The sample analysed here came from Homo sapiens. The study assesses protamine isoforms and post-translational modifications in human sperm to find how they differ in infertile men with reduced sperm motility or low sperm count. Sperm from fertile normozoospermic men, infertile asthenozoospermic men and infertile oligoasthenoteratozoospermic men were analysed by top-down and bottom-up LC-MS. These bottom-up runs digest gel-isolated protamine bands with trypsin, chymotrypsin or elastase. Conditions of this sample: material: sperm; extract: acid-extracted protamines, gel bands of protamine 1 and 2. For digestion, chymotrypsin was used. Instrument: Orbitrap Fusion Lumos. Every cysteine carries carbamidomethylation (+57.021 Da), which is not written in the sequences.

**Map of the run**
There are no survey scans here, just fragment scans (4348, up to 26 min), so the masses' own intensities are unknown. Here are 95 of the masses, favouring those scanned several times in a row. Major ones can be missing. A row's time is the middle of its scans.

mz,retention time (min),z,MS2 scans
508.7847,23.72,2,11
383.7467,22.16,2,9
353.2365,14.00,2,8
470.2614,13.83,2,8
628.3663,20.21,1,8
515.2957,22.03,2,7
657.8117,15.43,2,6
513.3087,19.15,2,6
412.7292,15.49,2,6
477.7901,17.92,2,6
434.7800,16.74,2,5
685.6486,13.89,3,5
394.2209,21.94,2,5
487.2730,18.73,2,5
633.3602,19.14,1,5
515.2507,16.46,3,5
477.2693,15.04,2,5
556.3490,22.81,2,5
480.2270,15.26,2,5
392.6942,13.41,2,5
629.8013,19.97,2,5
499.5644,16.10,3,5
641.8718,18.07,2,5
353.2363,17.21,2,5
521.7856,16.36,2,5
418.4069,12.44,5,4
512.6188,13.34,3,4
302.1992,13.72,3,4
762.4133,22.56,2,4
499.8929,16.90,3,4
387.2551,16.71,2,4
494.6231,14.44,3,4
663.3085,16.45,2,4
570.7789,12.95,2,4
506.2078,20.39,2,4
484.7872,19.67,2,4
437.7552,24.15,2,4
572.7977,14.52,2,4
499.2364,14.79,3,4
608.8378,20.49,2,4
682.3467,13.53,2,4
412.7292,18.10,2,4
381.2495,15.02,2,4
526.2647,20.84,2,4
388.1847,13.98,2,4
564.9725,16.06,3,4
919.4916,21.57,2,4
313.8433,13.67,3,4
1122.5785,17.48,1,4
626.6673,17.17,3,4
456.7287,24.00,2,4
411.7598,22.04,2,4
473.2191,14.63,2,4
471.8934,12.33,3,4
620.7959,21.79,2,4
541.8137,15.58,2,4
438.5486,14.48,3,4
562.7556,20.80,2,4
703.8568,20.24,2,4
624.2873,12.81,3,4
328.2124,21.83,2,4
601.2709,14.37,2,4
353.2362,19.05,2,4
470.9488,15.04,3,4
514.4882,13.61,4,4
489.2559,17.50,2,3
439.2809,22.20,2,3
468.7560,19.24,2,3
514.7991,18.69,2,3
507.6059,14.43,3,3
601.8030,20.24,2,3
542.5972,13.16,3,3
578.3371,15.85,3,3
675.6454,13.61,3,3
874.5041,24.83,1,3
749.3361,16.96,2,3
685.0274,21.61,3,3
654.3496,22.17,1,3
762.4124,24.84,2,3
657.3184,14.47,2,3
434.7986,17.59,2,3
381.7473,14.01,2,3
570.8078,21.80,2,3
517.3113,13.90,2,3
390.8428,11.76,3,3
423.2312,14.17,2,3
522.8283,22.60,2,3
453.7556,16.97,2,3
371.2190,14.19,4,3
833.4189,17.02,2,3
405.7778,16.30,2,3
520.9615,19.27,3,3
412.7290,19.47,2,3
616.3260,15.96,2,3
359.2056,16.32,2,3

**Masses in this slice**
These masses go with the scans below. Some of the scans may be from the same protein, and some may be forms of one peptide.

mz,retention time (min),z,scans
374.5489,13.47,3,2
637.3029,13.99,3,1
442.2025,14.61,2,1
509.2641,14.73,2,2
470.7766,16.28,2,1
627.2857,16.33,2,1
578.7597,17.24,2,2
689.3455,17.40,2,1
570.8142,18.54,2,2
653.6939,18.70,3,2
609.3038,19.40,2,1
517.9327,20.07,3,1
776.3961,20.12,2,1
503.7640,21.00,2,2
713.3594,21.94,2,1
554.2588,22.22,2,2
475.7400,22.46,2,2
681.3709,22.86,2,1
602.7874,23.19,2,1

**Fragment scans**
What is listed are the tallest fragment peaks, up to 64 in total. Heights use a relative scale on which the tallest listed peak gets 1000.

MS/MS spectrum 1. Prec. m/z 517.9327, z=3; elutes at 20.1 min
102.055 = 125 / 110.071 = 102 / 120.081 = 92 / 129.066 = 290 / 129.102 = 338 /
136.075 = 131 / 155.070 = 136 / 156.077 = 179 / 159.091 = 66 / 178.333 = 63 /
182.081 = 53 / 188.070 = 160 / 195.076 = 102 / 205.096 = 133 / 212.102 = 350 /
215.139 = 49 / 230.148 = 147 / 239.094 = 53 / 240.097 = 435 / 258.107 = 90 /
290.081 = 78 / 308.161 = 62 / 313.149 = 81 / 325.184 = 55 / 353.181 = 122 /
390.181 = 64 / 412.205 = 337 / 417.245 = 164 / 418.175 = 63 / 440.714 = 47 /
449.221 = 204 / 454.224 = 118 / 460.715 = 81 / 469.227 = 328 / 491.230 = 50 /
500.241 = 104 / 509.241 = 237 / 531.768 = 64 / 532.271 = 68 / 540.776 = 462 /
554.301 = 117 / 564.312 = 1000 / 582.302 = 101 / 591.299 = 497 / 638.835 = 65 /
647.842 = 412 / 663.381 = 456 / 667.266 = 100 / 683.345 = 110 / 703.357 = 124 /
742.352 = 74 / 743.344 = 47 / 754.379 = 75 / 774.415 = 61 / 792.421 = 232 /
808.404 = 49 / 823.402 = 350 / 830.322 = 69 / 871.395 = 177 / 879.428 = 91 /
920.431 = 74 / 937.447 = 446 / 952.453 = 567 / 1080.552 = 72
Call: EQLTKCEVFREL, 99%
Protein: Alpha-lactalbumin (LALBA, P00711, Bos taurus), a common contaminant
Peak assignments: y3 = 417.245, y4 = 564.312, y5 = 663.381, y6 = 792.421, y7 = 952.453, y8 = 1080.552, y8(2+) = 540.776, y9(2+) = 591.299, y10(2+) = 647.842, b2 = 258.107, y6-H2O = 774.415, y8-H2O(2+) = 531.768, y10-H2O(2+) = 638.835, y11-NH3(2+) = 703.357, b2-H2O = 240.097, b3-H2O = 353.181, b4-H2O = 454.224, b6-H2O = 742.352, b7-H2O = 871.395, a1 = 102.055, LT internal = 215.139, TK internal = 230.148, CE internal = 290.081, TKC internal = 390.181, KCE internal = 418.175, F immonium = 120.081, y8-H2O(2+)+i = 532.271

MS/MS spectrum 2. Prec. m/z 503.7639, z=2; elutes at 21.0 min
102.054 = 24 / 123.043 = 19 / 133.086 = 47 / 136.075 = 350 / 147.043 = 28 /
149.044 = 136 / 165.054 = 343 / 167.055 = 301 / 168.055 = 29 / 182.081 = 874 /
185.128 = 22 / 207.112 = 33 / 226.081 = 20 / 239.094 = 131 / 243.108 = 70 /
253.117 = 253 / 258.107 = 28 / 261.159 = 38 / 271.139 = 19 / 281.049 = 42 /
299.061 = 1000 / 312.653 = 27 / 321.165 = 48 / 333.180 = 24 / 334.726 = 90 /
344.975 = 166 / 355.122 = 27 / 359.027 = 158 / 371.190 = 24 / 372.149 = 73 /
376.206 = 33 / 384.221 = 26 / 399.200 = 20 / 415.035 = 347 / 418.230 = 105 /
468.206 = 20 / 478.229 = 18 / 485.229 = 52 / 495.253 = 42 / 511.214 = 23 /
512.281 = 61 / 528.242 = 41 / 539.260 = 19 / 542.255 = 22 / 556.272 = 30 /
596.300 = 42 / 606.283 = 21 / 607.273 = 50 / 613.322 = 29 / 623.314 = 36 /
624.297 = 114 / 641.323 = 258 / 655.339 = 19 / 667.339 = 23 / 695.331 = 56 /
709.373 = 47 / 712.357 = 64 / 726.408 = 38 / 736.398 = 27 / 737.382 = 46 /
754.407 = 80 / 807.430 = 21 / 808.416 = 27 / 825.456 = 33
Call: IGVNQELAY, 99%
Protein: Alpha-S1-casein (CSN1S1, P02662, Bos taurus), a common contaminant
Peak assignments: y1 = 182.081, y2 = 253.117, b4 = 384.221, b5 = 512.281, b6 = 641.323, b7 = 754.407, b6-NH3 = 624.297, b7-H2O = 736.398, b7-NH3 = 737.382, b8-H2O = 807.430, b8-NH3 = 808.416, a7 = 726.408, GVN internal = 271.139, QEL internal = 371.190, NQE internal = 372.149, GVNQ internal = 399.200, E immonium = 102.054, Y immonium = 136.075

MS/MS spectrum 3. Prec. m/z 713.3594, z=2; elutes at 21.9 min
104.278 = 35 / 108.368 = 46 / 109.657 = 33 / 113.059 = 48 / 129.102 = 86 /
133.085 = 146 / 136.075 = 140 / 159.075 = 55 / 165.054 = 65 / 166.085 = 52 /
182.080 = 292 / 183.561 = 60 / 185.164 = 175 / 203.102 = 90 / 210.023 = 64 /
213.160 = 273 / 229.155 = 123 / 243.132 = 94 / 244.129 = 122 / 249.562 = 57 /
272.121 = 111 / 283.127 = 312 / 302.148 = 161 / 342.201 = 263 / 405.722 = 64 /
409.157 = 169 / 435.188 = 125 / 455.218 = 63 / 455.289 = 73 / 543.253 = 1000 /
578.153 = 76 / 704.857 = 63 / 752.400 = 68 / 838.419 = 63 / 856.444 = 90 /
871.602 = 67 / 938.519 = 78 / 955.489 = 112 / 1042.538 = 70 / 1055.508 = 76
Call: VLEIEGTNVSTTY, 99%
Protein: Cilia- and flagella-associated protein 20 (CFAP20, Q9Y6A4)
Peak assignments: y1 = 182.080, y2 = 283.127, b2 = 213.160, b3 = 342.201, b4 = 455.289, b8 = 856.444, b10 = 1042.538, b8-H2O = 838.419, a2 = 185.164, Y immonium = 136.075

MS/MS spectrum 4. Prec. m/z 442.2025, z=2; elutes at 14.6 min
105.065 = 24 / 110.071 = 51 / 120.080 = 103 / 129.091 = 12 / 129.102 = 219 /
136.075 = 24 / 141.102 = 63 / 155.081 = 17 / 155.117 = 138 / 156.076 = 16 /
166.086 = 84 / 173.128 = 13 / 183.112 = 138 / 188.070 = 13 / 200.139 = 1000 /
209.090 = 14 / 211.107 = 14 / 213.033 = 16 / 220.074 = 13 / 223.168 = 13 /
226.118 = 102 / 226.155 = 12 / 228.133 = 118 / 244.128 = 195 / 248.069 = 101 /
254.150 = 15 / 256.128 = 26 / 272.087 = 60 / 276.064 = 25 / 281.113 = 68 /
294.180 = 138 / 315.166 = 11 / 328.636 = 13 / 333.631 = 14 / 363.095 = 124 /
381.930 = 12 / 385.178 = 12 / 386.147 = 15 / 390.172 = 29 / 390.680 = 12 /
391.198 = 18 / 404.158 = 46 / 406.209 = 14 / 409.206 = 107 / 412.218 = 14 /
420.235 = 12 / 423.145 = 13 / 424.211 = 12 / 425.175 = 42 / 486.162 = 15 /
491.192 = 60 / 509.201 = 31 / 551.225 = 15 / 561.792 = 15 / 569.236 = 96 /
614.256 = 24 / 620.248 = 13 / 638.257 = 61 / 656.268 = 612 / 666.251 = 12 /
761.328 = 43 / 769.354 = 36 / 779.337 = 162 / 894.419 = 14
Call: NISCDKF, 99%
Protein: Alpha-lactalbumin (LALBA, P00711, Bos taurus), a common contaminant
Peak assignments: y1 = 166.086, y2 = 294.180, y3 = 409.206, y4 = 569.236, y5 = 656.268, y5(2+) = 328.636, y6 = 769.354, y6(2+) = 385.178, b2 = 228.133, b3 = 315.166, y3-H2O = 391.198, y4-H2O = 551.225, y5-H2O = 638.257, b2-NH3 = 211.107, a2 = 200.139, SC-CO internal = 220.074, DK internal = 244.128, SC internal = 248.069, CD internal = 276.064, SCD internal = 363.095, CDK internal = 404.158, SCDK internal = 491.192, F immonium = 120.080

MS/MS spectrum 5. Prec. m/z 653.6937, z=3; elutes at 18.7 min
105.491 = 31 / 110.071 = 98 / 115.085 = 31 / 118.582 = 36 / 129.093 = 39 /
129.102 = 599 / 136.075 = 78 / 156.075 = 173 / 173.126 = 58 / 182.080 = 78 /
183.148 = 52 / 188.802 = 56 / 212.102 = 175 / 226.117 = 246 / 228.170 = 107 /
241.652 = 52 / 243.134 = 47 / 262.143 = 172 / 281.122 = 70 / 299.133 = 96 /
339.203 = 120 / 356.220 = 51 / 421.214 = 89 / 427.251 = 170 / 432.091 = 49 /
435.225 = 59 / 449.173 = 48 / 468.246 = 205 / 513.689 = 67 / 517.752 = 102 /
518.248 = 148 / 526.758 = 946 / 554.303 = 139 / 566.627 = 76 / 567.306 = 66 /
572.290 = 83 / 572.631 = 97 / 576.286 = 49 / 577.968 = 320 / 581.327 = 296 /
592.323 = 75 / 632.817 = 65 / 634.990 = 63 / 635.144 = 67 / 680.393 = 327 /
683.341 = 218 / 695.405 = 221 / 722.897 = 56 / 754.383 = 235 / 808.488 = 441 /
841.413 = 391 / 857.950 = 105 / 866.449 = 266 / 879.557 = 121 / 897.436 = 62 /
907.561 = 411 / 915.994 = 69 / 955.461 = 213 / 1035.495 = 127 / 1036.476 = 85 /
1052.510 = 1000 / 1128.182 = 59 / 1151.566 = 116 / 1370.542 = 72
Call: KVPQLEIVPNSAEERLH, 99%
Protein: Alpha-S1-casein (CSN1S1, P02662, Bos taurus), a common contaminant
Peak assignments: y1 = 156.075, y4 = 554.303, y5 = 683.341, y6 = 754.383, y7 = 841.413, y7(2+) = 421.214, y8 = 955.461, y9 = 1052.510, y9(2+) = 526.758, y10 = 1151.566, y10(2+) = 576.286, y15(2+) = 866.449, y15(3+) = 577.968, y16(2+) = 915.994, b2 = 228.170, b6 = 695.405, b7 = 808.488, b8 = 907.561, y9-NH3 = 1035.495, y9-H2O(2+) = 517.752, y9-NH3(2+) = 518.248, y15-NH3(2+) = 857.950, b6-H2O(2+) = 339.203, a8 = 879.557, PN internal = 212.102, PQ internal = 226.117, LE internal = 243.134, PNS-H2O internal = 281.122, PNS internal = 299.133, LEI internal = 356.220, PQLE internal = 468.246, PQLEI internal = 581.327, PQLEIV internal = 680.393, H immonium = 110.071

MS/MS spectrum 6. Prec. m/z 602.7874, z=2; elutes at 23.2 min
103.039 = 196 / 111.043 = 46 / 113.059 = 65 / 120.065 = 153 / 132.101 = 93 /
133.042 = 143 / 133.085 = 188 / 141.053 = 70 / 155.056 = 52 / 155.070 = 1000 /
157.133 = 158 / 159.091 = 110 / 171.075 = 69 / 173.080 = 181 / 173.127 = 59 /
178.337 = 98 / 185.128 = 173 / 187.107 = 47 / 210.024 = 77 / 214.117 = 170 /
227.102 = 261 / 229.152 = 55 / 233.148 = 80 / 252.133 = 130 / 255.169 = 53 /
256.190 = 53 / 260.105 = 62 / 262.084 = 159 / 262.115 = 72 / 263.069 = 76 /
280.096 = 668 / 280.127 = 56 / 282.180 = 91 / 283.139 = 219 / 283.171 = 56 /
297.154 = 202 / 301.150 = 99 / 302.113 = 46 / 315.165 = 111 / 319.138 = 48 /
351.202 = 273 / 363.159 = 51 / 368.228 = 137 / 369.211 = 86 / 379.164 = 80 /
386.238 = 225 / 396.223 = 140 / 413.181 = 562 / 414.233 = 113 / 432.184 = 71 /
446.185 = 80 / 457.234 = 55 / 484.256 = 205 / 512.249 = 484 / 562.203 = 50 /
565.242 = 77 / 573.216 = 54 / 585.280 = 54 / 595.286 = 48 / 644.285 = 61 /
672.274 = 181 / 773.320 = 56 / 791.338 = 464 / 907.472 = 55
Call: GGVSLPEWVCT, 99%
Protein: Alpha-lactalbumin (LALBA, P00711, Bos taurus), a common contaminant
Peak assignments: y1 = 120.065, y2 = 280.096, y3 = 379.164, y4 = 565.242, y6 = 791.338, b3 = 214.117, b4 = 301.150, b5 = 414.233, y2-H2O = 262.084, y6-H2O = 773.320, b4-H2O = 283.139, b5-H2O = 396.223, b9-H2O = 907.472, a5 = 386.238, PEW internal = 413.181, WVC internal = 446.185, PEWV internal = 512.249, PEWVC internal = 672.274, C(cam) immonium = 133.042, W immonium = 159.091

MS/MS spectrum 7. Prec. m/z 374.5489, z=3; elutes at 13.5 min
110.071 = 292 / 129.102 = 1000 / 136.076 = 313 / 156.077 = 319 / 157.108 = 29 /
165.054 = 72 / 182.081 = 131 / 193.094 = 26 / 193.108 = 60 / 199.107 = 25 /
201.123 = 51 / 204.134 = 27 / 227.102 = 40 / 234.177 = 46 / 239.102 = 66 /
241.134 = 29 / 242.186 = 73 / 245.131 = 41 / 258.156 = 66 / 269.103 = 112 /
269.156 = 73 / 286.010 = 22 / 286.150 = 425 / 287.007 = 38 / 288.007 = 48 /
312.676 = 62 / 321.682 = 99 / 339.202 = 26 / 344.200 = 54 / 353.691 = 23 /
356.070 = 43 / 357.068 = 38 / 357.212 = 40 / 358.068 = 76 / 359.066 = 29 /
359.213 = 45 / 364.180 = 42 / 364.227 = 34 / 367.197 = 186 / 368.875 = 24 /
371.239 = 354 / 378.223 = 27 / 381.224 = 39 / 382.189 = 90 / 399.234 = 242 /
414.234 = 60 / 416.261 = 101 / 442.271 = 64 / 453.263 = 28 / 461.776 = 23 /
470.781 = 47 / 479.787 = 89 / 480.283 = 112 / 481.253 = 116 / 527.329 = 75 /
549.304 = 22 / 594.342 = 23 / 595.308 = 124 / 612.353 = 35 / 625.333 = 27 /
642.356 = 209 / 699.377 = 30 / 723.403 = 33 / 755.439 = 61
Call: RELKDLKGY, 99%
Protein: Alpha-lactalbumin (LALBA, P00711, Bos taurus), a common contaminant
Peak assignments: y1 = 182.081, y2 = 239.102, y3 = 367.197, y4 = 480.283, y5 = 595.308, y6 = 723.403, b2 = 286.150, b3 = 399.234, b4 = 527.329, b5 = 642.356, b5(2+) = 321.682, b6 = 755.439, b6(2+) = 378.223, b7(2+) = 442.271, b8(2+) = 470.781, y6-NH3(2+) = 353.691, b3-H2O = 381.224, b5-NH3 = 625.333, b5-H2O(2+) = 312.676, b8-H2O(2+) = 461.776, a2 = 258.156, a3 = 371.239, precursor-NH3(3+) = 368.875, LK internal = 242.186, LKD internal = 357.212, DLKG internal = 414.234, Y immonium = 136.076

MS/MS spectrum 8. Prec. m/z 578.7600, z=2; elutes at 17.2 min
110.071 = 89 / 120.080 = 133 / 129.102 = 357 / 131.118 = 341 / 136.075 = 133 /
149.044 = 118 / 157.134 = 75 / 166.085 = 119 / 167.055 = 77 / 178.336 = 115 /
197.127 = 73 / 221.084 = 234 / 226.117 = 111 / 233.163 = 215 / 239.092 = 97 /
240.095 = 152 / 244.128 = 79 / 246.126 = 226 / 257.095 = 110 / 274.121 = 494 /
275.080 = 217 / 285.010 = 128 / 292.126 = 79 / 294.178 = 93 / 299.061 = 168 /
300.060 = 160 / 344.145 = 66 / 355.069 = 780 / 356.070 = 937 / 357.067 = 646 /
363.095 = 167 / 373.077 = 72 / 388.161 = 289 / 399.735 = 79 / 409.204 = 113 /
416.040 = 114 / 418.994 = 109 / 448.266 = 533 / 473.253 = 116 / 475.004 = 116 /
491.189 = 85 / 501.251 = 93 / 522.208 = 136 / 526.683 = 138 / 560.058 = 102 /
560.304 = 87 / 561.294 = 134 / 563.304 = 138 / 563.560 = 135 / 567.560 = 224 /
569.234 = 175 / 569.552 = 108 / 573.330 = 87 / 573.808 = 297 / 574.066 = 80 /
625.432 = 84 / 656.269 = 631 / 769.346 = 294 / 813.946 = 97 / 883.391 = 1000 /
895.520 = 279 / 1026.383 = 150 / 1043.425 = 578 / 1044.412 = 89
Compared with scan 4, the neutral mass is about 273.12 Da heavier. The peaks in common include that scan's y1, y2, y3, y4, y5 and y6. Shifted by that mass: scan 4's b2 to 501.251 (b4 here).
Call: ICNISCDKF, 99%
Protein: Alpha-lactalbumin (LALBA, P00711, Bos taurus), a common contaminant
Peak assignments: y1 = 166.085, y2 = 294.178, y3 = 409.204, y4 = 569.234, y5 = 656.269, y6 = 769.346, y7 = 883.391, y8 = 1043.425, y8(2+) = 522.208, b2 = 274.121, b3 = 388.161, b4 = 501.251, y8-NH3 = 1026.383, a2 = 246.126, a4 = 473.253, SCD internal = 363.095, SCDK internal = 491.189, F immonium = 120.080

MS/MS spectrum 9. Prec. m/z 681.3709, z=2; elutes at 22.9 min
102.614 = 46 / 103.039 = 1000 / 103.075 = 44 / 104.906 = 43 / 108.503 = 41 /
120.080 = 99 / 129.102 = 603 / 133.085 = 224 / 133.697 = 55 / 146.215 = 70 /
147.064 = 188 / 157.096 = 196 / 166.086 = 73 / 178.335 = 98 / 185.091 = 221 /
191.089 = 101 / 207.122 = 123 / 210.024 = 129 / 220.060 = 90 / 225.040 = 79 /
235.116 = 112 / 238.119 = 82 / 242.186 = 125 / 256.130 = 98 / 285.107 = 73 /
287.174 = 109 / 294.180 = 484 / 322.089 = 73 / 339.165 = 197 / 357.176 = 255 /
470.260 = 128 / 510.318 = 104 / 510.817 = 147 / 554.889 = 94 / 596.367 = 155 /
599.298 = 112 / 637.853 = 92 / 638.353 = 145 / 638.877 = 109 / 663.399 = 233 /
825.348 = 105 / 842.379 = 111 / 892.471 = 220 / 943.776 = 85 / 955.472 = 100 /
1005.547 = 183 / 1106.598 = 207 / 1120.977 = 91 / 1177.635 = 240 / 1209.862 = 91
Call: SPATIENELIKF, 99%
Protein: Mesencephalic astrocyte-derived neurotrophic factor (MANF, P55145)
Peak assignments: y1 = 166.086, y2 = 294.180, y7 = 892.471, y8 = 1005.547, y9 = 1106.598, y10 = 1177.635, y11(2+) = 637.853, b2 = 185.091, b3 = 256.130, b4 = 357.176, b5 = 470.260, b6 = 599.298, b8 = 842.379, b9 = 955.472, b3-H2O = 238.119, b4-H2O = 339.165, b8-NH3 = 825.348, a2 = 157.096, IK internal = 242.186, F immonium = 120.080

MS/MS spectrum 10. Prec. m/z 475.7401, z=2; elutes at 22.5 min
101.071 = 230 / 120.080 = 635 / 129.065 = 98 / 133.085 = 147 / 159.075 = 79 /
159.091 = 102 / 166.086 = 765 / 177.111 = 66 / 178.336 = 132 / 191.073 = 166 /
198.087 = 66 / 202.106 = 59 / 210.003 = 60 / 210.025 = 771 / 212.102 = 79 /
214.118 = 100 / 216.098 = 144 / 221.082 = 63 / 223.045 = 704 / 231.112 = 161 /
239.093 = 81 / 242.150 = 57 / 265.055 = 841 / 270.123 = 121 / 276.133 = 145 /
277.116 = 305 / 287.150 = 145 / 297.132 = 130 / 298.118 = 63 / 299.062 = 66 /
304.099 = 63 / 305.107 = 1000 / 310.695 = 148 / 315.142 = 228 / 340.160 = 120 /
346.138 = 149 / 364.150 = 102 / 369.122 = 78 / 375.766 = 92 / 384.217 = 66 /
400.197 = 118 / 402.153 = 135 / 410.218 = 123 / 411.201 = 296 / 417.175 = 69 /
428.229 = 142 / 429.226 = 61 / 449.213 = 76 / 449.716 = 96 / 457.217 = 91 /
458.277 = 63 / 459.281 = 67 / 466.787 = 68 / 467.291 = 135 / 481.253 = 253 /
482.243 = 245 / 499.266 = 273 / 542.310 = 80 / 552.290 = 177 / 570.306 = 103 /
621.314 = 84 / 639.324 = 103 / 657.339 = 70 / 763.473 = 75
Call: QWIAASQF, 99%
Protein: A-kinase anchor protein 4 (AKAP4, Q5JQC9)
Peak assignments: y1 = 166.086, b2 = 315.142, b3 = 428.229, b4 = 499.266, b5 = 570.306, b6 = 657.339, y2-H2O = 276.133, y2-NH3 = 277.116, y3-NH3 = 364.150, b2-H2O = 297.132, b2-NH3 = 298.118, b3-H2O = 410.218, b3-NH3 = 411.201, b4-H2O = 481.253, b4-NH3 = 482.243, b5-H2O = 552.290, b6-H2O = 639.324, a1 = 101.071, a2 = 287.150, a5 = 542.310, F immonium = 120.080, W immonium = 159.091

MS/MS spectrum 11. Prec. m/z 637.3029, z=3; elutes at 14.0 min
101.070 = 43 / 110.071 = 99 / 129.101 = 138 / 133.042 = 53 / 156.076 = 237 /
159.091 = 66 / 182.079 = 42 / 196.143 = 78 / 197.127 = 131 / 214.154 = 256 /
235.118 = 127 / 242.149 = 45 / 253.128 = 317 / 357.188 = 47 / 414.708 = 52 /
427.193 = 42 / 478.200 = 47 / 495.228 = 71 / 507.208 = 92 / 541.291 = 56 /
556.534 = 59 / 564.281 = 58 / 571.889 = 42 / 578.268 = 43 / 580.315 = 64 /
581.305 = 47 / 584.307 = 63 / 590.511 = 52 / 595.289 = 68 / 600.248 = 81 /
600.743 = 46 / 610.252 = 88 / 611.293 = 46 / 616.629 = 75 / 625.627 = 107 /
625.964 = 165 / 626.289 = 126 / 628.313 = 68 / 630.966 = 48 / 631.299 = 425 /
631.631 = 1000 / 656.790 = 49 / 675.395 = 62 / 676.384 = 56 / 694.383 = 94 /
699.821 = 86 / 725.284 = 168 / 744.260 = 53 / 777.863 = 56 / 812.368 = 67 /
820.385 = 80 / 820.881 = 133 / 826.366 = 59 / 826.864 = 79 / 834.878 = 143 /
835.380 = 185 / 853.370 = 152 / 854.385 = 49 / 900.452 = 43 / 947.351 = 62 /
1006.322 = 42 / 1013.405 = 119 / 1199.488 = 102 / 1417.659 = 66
Call: QINNKIWCKDDQNPH, 99%
Protein: Alpha-lactalbumin (LALBA, P00711, Bos taurus), a common contaminant
Peak assignments: y1 = 156.076, y2 = 253.128, y4 = 495.228, y5 = 610.252, y6 = 725.284, y7 = 853.370, y7(2+) = 427.193, y8 = 1013.405, y8(2+) = 507.208, y9 = 1199.488, y9(2+) = 600.248, y10(2+) = 656.790, y12(2+) = 777.863, y13(2+) = 834.878, b2 = 242.149, y2-H2O = 235.118, y4-NH3 = 478.200, y13-NH3(2+) = 826.366, b5-H2O = 580.315, b5-NH3 = 581.305, b6-NH3 = 694.383, b9-H2O(2+) = 584.307, b11-NH3(2+) = 699.821, b13-H2O(2+) = 820.385, b13-NH3(2+) = 820.881, a1 = 101.070, a2 = 214.154, precursor-H2O(3+) = 631.299, precursor-NH3(3+) = 631.631, NNK internal = 357.188, H immonium = 110.071, C(cam) immonium = 133.042, W immonium = 159.091, y13-NH3(2+)+i = 826.864, y13(2+)+i = 835.380

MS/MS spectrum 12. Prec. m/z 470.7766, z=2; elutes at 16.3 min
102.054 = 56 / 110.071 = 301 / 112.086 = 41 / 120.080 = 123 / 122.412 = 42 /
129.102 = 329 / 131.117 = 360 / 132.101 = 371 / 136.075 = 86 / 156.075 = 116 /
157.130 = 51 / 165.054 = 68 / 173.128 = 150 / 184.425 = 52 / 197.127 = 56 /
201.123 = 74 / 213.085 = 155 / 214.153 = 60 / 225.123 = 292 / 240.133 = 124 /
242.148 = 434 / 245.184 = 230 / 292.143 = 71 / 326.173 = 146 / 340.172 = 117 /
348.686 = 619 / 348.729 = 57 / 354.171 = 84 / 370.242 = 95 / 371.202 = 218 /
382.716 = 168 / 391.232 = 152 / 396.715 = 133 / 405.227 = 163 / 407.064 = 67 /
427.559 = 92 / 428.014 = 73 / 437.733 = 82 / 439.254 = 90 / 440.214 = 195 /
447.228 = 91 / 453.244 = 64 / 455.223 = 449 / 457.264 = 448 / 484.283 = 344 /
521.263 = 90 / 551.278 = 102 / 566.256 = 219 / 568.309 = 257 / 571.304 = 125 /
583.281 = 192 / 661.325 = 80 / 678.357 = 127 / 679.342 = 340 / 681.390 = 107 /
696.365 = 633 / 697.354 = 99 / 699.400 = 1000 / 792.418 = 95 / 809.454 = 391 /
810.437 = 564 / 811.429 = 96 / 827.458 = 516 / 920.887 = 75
Call: IQKNPDLL, 99%
Protein: Protein Flattop (CFAP126, Q5VTH2)
Peak assignments: y1 = 132.101, y2 = 245.184, y4 = 457.264, y5 = 571.304, y6 = 699.400, y7 = 827.458, b2 = 242.148, b3 = 370.242, b4 = 484.283, b6 = 696.365, b6(2+) = 348.686, b7 = 809.454, b7(2+) = 405.227, y4-H2O = 439.254, y6-H2O = 681.390, y7-NH3 = 810.437, b2-NH3 = 225.123, b6-H2O = 678.357, b6-NH3 = 679.342, b6-NH3(2+) = 340.172, b7-NH3 = 792.418, b7-NH3(2+) = 396.715, a2 = 214.153, PD internal = 213.085, QKN internal = 371.202, NPDL internal = 440.214, KNPD internal = 455.223

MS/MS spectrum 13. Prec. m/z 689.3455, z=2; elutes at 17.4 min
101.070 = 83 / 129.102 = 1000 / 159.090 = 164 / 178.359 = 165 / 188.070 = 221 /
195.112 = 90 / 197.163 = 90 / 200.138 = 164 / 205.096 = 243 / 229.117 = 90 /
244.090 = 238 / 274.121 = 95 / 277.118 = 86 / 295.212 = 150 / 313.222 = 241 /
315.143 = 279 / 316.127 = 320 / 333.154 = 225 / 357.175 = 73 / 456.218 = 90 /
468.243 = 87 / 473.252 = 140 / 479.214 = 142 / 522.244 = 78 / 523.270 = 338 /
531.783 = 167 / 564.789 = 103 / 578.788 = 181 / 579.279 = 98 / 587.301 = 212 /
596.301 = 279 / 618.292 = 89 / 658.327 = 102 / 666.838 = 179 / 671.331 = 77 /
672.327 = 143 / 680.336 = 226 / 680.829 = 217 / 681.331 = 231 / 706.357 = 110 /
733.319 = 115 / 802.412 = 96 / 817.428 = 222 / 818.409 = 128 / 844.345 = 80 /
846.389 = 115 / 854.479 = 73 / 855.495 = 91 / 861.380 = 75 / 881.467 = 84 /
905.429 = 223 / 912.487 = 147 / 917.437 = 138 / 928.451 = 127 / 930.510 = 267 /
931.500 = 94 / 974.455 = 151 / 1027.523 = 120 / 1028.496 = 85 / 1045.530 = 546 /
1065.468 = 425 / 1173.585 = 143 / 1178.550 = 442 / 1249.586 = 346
Call: KALCSEKLDQW, 99%
Protein: Alpha-lactalbumin (LALBA, P00711, Bos taurus), a common contaminant
Peak assignments: y1 = 205.096, y2 = 333.154, y6 = 818.409, y7 = 905.429, y8 = 1065.468, y9 = 1178.550, y10 = 1249.586, b2 = 200.138, b3 = 313.222, b4 = 473.252, b7 = 817.428, b8 = 930.510, b9 = 1045.530, b9(2+) = 523.270, b10 = 1173.585, b10(2+) = 587.301, y2-H2O = 315.143, y2-NH3 = 316.127, y5-NH3 = 672.327, b3-H2O = 295.212, b6-H2O = 671.331, b8-H2O = 912.487, b9-H2O = 1027.523, b9-NH3 = 1028.496, b10-NH3(2+) = 578.788, precursor-H2O(2+) = 680.336, precursor-NH3(2+) = 680.829, LD internal = 229.117, DQ internal = 244.090, LC internal = 274.121, LDQ internal = 357.175, Q immonium = 101.070, W immonium = 159.090, precursor-NH3(2+)+i = 681.331

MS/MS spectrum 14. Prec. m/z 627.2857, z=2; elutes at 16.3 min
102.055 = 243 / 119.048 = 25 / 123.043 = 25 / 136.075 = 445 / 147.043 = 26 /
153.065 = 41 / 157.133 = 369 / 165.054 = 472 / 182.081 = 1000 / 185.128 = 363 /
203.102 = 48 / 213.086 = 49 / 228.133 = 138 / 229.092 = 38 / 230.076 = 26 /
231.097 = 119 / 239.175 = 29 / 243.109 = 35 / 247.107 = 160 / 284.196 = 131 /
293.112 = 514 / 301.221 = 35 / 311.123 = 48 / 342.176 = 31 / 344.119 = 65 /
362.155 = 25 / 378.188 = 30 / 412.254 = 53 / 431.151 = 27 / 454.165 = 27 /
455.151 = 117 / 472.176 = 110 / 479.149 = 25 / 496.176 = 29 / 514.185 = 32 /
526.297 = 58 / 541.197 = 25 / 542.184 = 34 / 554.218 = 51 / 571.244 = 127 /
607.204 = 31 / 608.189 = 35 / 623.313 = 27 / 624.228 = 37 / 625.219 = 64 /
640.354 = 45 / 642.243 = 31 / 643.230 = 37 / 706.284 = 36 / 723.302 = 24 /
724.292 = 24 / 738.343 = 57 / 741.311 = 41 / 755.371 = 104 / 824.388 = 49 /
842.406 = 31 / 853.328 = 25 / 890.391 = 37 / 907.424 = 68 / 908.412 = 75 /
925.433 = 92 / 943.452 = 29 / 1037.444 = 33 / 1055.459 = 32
Call: AIVQNNDSTEY, 99%
Protein: Alpha-lactalbumin (LALBA, P00711, Bos taurus), a common contaminant
Peak assignments: y1 = 182.081, y2 = 311.123, b2 = 185.128, b3 = 284.196, b4 = 412.254, b5 = 526.297, b7 = 755.371, b8 = 842.406, b9 = 943.452, y2-H2O = 293.112, b6-NH3 = 623.313, b7-NH3 = 738.343, b8-H2O = 824.388, b9-H2O = 925.433, b10-NH3 = 1055.459, a2 = 157.133, TE-CO internal = 203.102, TE-H2O internal = 213.086, VQ internal = 228.133, NN internal = 229.092, ND internal = 230.076, TE internal = 231.097, QN internal = 243.109, VQN internal = 342.176, NND internal = 344.119, NNDS internal = 431.151, QNND internal = 472.176, E immonium = 102.055, Y immonium = 136.075

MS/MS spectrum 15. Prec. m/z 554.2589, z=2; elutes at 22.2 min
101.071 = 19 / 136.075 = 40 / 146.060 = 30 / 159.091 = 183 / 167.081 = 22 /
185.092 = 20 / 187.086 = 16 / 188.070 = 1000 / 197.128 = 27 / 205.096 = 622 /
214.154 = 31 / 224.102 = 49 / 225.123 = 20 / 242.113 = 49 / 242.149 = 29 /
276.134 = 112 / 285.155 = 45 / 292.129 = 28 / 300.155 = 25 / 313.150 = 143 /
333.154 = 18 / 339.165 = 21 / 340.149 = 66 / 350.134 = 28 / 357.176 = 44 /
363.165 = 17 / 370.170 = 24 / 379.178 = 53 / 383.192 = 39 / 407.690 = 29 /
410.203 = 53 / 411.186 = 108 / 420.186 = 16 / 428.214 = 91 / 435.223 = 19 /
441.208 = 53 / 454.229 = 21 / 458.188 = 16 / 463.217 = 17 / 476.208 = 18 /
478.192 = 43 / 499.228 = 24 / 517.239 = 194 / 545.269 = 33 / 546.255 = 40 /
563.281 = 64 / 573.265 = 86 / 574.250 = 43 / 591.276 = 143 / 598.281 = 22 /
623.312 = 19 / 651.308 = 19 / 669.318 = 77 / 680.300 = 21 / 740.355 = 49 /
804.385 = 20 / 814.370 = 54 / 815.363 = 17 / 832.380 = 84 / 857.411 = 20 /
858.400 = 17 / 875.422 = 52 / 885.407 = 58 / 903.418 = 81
Call: QLDAYPSGAW, 99%
Protein: Alpha-S1-casein (CSN1S1, P02662, Bos taurus), a common contaminant
Peak assignments: y1 = 205.096, y2 = 276.134, y3 = 333.154, y4 = 420.186, y5 = 517.239, y6 = 680.300, b2 = 242.149, b3 = 357.176, b4 = 428.214, b5 = 591.276, b8 = 832.380, b9 = 903.418, y1-H2O = 187.086, y5-H2O = 499.228, b2-NH3 = 225.123, b3-H2O = 339.165, b3-NH3 = 340.149, b4-H2O = 410.203, b4-NH3 = 411.186, b5-H2O = 573.265, b5-NH3 = 574.250, b8-H2O = 814.370, b9-H2O = 885.407, a1 = 101.071, a2 = 214.154, a5 = 563.281, a8 = 804.385, a9 = 875.422, PS-H2O internal = 167.081, PS internal = 185.092, PSG-H2O internal = 224.102, PSG internal = 242.113, LDA internal = 300.155, PSGA internal = 313.150, DAY internal = 350.134, LDAY internal = 463.217, Y immonium = 136.075, W immonium = 159.091

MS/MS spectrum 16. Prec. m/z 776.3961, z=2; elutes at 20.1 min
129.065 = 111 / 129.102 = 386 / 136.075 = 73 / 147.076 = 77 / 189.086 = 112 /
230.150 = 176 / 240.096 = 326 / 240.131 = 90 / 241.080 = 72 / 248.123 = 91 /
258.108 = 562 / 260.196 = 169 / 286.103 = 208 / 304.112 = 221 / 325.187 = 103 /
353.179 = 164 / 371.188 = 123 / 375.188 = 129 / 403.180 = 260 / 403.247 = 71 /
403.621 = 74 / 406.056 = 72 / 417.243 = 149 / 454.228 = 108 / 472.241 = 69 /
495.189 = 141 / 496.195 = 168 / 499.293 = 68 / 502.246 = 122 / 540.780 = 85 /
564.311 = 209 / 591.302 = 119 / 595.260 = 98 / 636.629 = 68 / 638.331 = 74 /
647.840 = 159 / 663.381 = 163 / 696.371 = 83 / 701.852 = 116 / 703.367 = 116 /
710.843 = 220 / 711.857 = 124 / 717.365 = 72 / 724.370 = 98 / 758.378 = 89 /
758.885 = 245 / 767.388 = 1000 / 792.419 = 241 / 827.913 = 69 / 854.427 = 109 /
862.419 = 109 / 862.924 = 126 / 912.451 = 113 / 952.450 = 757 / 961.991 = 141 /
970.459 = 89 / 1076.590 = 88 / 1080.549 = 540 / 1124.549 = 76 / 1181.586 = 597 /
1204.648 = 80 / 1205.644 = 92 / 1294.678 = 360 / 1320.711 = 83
The same neutral mass as scan 1, in a different charge state and at about the same time. Recurring here: scan 1's y4, y5, y6, y7, y8, y8(2+), y9(2+) and y10(2+).
Call: EQLTKCEVFREL, 99%
Protein: Alpha-lactalbumin (LALBA, P00711, Bos taurus), a common contaminant
Peak assignments: y3 = 417.243, y4 = 564.311, y5 = 663.381, y6 = 792.419, y7 = 952.450, y8 = 1080.549, y8(2+) = 540.780, y9 = 1181.586, y9(2+) = 591.302, y10 = 1294.678, y10(2+) = 647.840, b2 = 258.108, b3 = 371.188, b4 = 472.241, b11(2+) = 710.843, y11-NH3(2+) = 703.367, b2-H2O = 240.096, b2-NH3 = 241.080, b3-H2O = 353.179, b4-H2O = 454.228, b8-H2O = 970.459, precursor-H2O(2+) = 767.388, TK internal = 230.150

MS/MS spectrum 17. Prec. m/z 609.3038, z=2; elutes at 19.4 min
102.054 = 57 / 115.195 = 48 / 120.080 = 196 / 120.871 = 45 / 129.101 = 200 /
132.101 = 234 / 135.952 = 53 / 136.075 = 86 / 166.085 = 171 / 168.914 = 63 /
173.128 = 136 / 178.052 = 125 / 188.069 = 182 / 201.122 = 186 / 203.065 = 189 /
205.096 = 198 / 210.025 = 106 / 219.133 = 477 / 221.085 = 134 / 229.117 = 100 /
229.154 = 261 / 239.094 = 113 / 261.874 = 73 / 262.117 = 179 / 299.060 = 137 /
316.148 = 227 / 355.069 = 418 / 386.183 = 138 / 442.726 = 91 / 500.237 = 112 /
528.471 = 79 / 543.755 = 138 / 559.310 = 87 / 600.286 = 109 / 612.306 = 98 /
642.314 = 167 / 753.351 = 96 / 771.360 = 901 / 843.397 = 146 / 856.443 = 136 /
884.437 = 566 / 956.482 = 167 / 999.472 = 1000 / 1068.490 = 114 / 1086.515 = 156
Call: AIRGDEELDSL, 99%
Protein: Histone H2A.Z (H2AZ1, P0C0S5) (or a close relative)
Peak assignments: y1 = 132.101, y2 = 219.133, b6 = 642.314, b7 = 771.360, b7(2+) = 386.183, b8 = 884.437, b8(2+) = 442.726, b9 = 999.472, b9(2+) = 500.237, b10 = 1086.515, b10(2+) = 543.755, y2-H2O = 201.122, y3-H2O = 316.148, b7-H2O = 753.351, b10-H2O = 1068.490, a8 = 856.443, precursor-H2O(2+) = 600.286, DS internal = 203.065, LD internal = 229.117, E immonium = 102.054

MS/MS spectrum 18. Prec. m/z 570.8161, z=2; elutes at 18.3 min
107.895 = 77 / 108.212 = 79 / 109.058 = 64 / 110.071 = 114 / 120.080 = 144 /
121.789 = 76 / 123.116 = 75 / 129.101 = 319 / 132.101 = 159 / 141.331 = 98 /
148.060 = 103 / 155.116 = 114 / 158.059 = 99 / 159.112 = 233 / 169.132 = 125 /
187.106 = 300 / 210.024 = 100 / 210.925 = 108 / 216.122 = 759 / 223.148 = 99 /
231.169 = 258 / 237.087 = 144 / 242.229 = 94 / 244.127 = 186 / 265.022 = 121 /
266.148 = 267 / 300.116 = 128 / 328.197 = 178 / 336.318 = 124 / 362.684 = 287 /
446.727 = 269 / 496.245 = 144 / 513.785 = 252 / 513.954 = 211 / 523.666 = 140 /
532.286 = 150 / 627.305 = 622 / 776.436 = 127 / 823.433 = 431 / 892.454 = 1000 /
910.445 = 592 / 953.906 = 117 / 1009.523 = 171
Call: KQAPSDPVSVL, 99%
Protein: A-kinase anchor protein 4 (AKAP4, Q5JQC9)
Peak assignments: y1 = 132.101, y2 = 231.169, b3 = 328.197, b6 = 627.305, b7(2+) = 362.684, b8 = 823.433, b9 = 910.445, b10 = 1009.523, b9-H2O = 892.454, b9-H2O(2+) = 446.727, VS-CO internal = 159.112, VS internal = 187.106, PSD internal = 300.116

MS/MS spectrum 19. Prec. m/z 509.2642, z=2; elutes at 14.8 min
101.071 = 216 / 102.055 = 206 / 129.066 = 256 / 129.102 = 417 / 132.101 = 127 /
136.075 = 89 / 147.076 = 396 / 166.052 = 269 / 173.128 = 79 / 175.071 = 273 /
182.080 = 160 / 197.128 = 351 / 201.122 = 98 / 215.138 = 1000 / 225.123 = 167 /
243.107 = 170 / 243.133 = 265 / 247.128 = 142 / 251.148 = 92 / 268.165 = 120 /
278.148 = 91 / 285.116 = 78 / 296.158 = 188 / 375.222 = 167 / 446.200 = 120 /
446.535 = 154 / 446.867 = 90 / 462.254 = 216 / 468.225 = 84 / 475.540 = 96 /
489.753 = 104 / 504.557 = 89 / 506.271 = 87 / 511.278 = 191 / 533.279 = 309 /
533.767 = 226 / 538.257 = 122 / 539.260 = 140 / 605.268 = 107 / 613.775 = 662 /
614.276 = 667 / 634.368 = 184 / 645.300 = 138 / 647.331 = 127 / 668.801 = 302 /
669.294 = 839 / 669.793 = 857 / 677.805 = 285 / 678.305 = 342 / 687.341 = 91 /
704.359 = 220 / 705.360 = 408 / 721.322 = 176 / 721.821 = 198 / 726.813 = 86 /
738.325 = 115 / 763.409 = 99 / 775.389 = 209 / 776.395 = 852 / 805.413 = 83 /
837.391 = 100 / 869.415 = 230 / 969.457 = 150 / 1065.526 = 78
Call: ELAGNASKDL, 99%
Protein: Histone H2A.Z (H2AZ1, P0C0S5) (or a close relative)
Peak assignments: y1 = 132.101, y2 = 247.128, y3 = 375.222, y4 = 462.254, y6 = 647.331, y7 = 704.359, y8 = 775.389, b2 = 243.133, b2-H2O = 225.123, b3-H2O = 296.158, b6-H2O = 538.257, a1 = 102.055, a2 = 215.138, AGN internal = 243.107

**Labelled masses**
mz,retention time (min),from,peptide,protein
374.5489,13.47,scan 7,RELKDLKGY,"LALBA of Bos taurus, a contaminant"
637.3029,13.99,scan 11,QINNKIWCKDDQNPH,"LALBA of Bos taurus, a contaminant"
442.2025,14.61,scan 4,NISCDKF,"LALBA of Bos taurus, a contaminant"
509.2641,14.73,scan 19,ELAGNASKDL,H2AZ1 (or a close relative)
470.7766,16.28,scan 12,IQKNPDLL,CFAP126
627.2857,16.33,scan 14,AIVQNNDSTEY,"LALBA of Bos taurus, a contaminant"
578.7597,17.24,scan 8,ICNISCDKF,"LALBA of Bos taurus, a contaminant"
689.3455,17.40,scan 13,KALCSEKLDQW,"LALBA of Bos taurus, a contaminant"
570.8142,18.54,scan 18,KQAPSDPVSVL,AKAP4
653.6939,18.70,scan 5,KVPQLEIVPNSAEERLH,"CSN1S1 of Bos taurus, a contaminant"
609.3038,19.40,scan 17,AIRGDEELDSL,H2AZ1 (or a close relative)
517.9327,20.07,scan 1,EQLTKCEVFREL,"LALBA of Bos taurus, a contaminant"
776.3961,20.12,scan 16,EQLTKCEVFREL,"LALBA of Bos taurus, a contaminant"
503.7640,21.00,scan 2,IGVNQELAY,"CSN1S1 of Bos taurus, a contaminant"
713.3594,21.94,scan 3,VLEIEGTNVSTTY,CFAP20
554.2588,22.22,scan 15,QLDAYPSGAW,"CSN1S1 of Bos taurus, a contaminant"
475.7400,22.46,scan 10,QWIAASQF,AKAP4
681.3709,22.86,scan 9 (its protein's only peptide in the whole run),SPATIENELIKF,MANF (rests on one peptide)
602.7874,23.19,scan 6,GGVSLPEWVCT,"LALBA of Bos taurus, a contaminant"

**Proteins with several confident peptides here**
- Scans 1, 4, 6, 7, 8, 11, 13, 14 and 16: 8 peptides of Alpha-lactalbumin (LALBA, P00711, Bos taurus), a common contaminant. These scans cover residues 20-48, 59-69, 73-87, 91-99 and 127-137 of its 142 residues.
- Scans 2, 5 and 15: 3 peptides of Alpha-S1-casein (CSN1S1, P02662, Bos taurus), a common contaminant. These scans cover residues 120-136, 151-159 and 170-179 of its 214 residues.
- Scans 10 and 18: 2 peptides of A-kinase anchor protein 4 (AKAP4, Q5JQC9). These scans cover residues 101-111 and 779-786 of its 854 residues.
- Scans 17 and 19: 2 peptides of Histone H2A.Z (H2AZ1, P0C0S5). These scans cover residues 68-77 and 90-100 of its 128 residues. Each could also come from a close relative.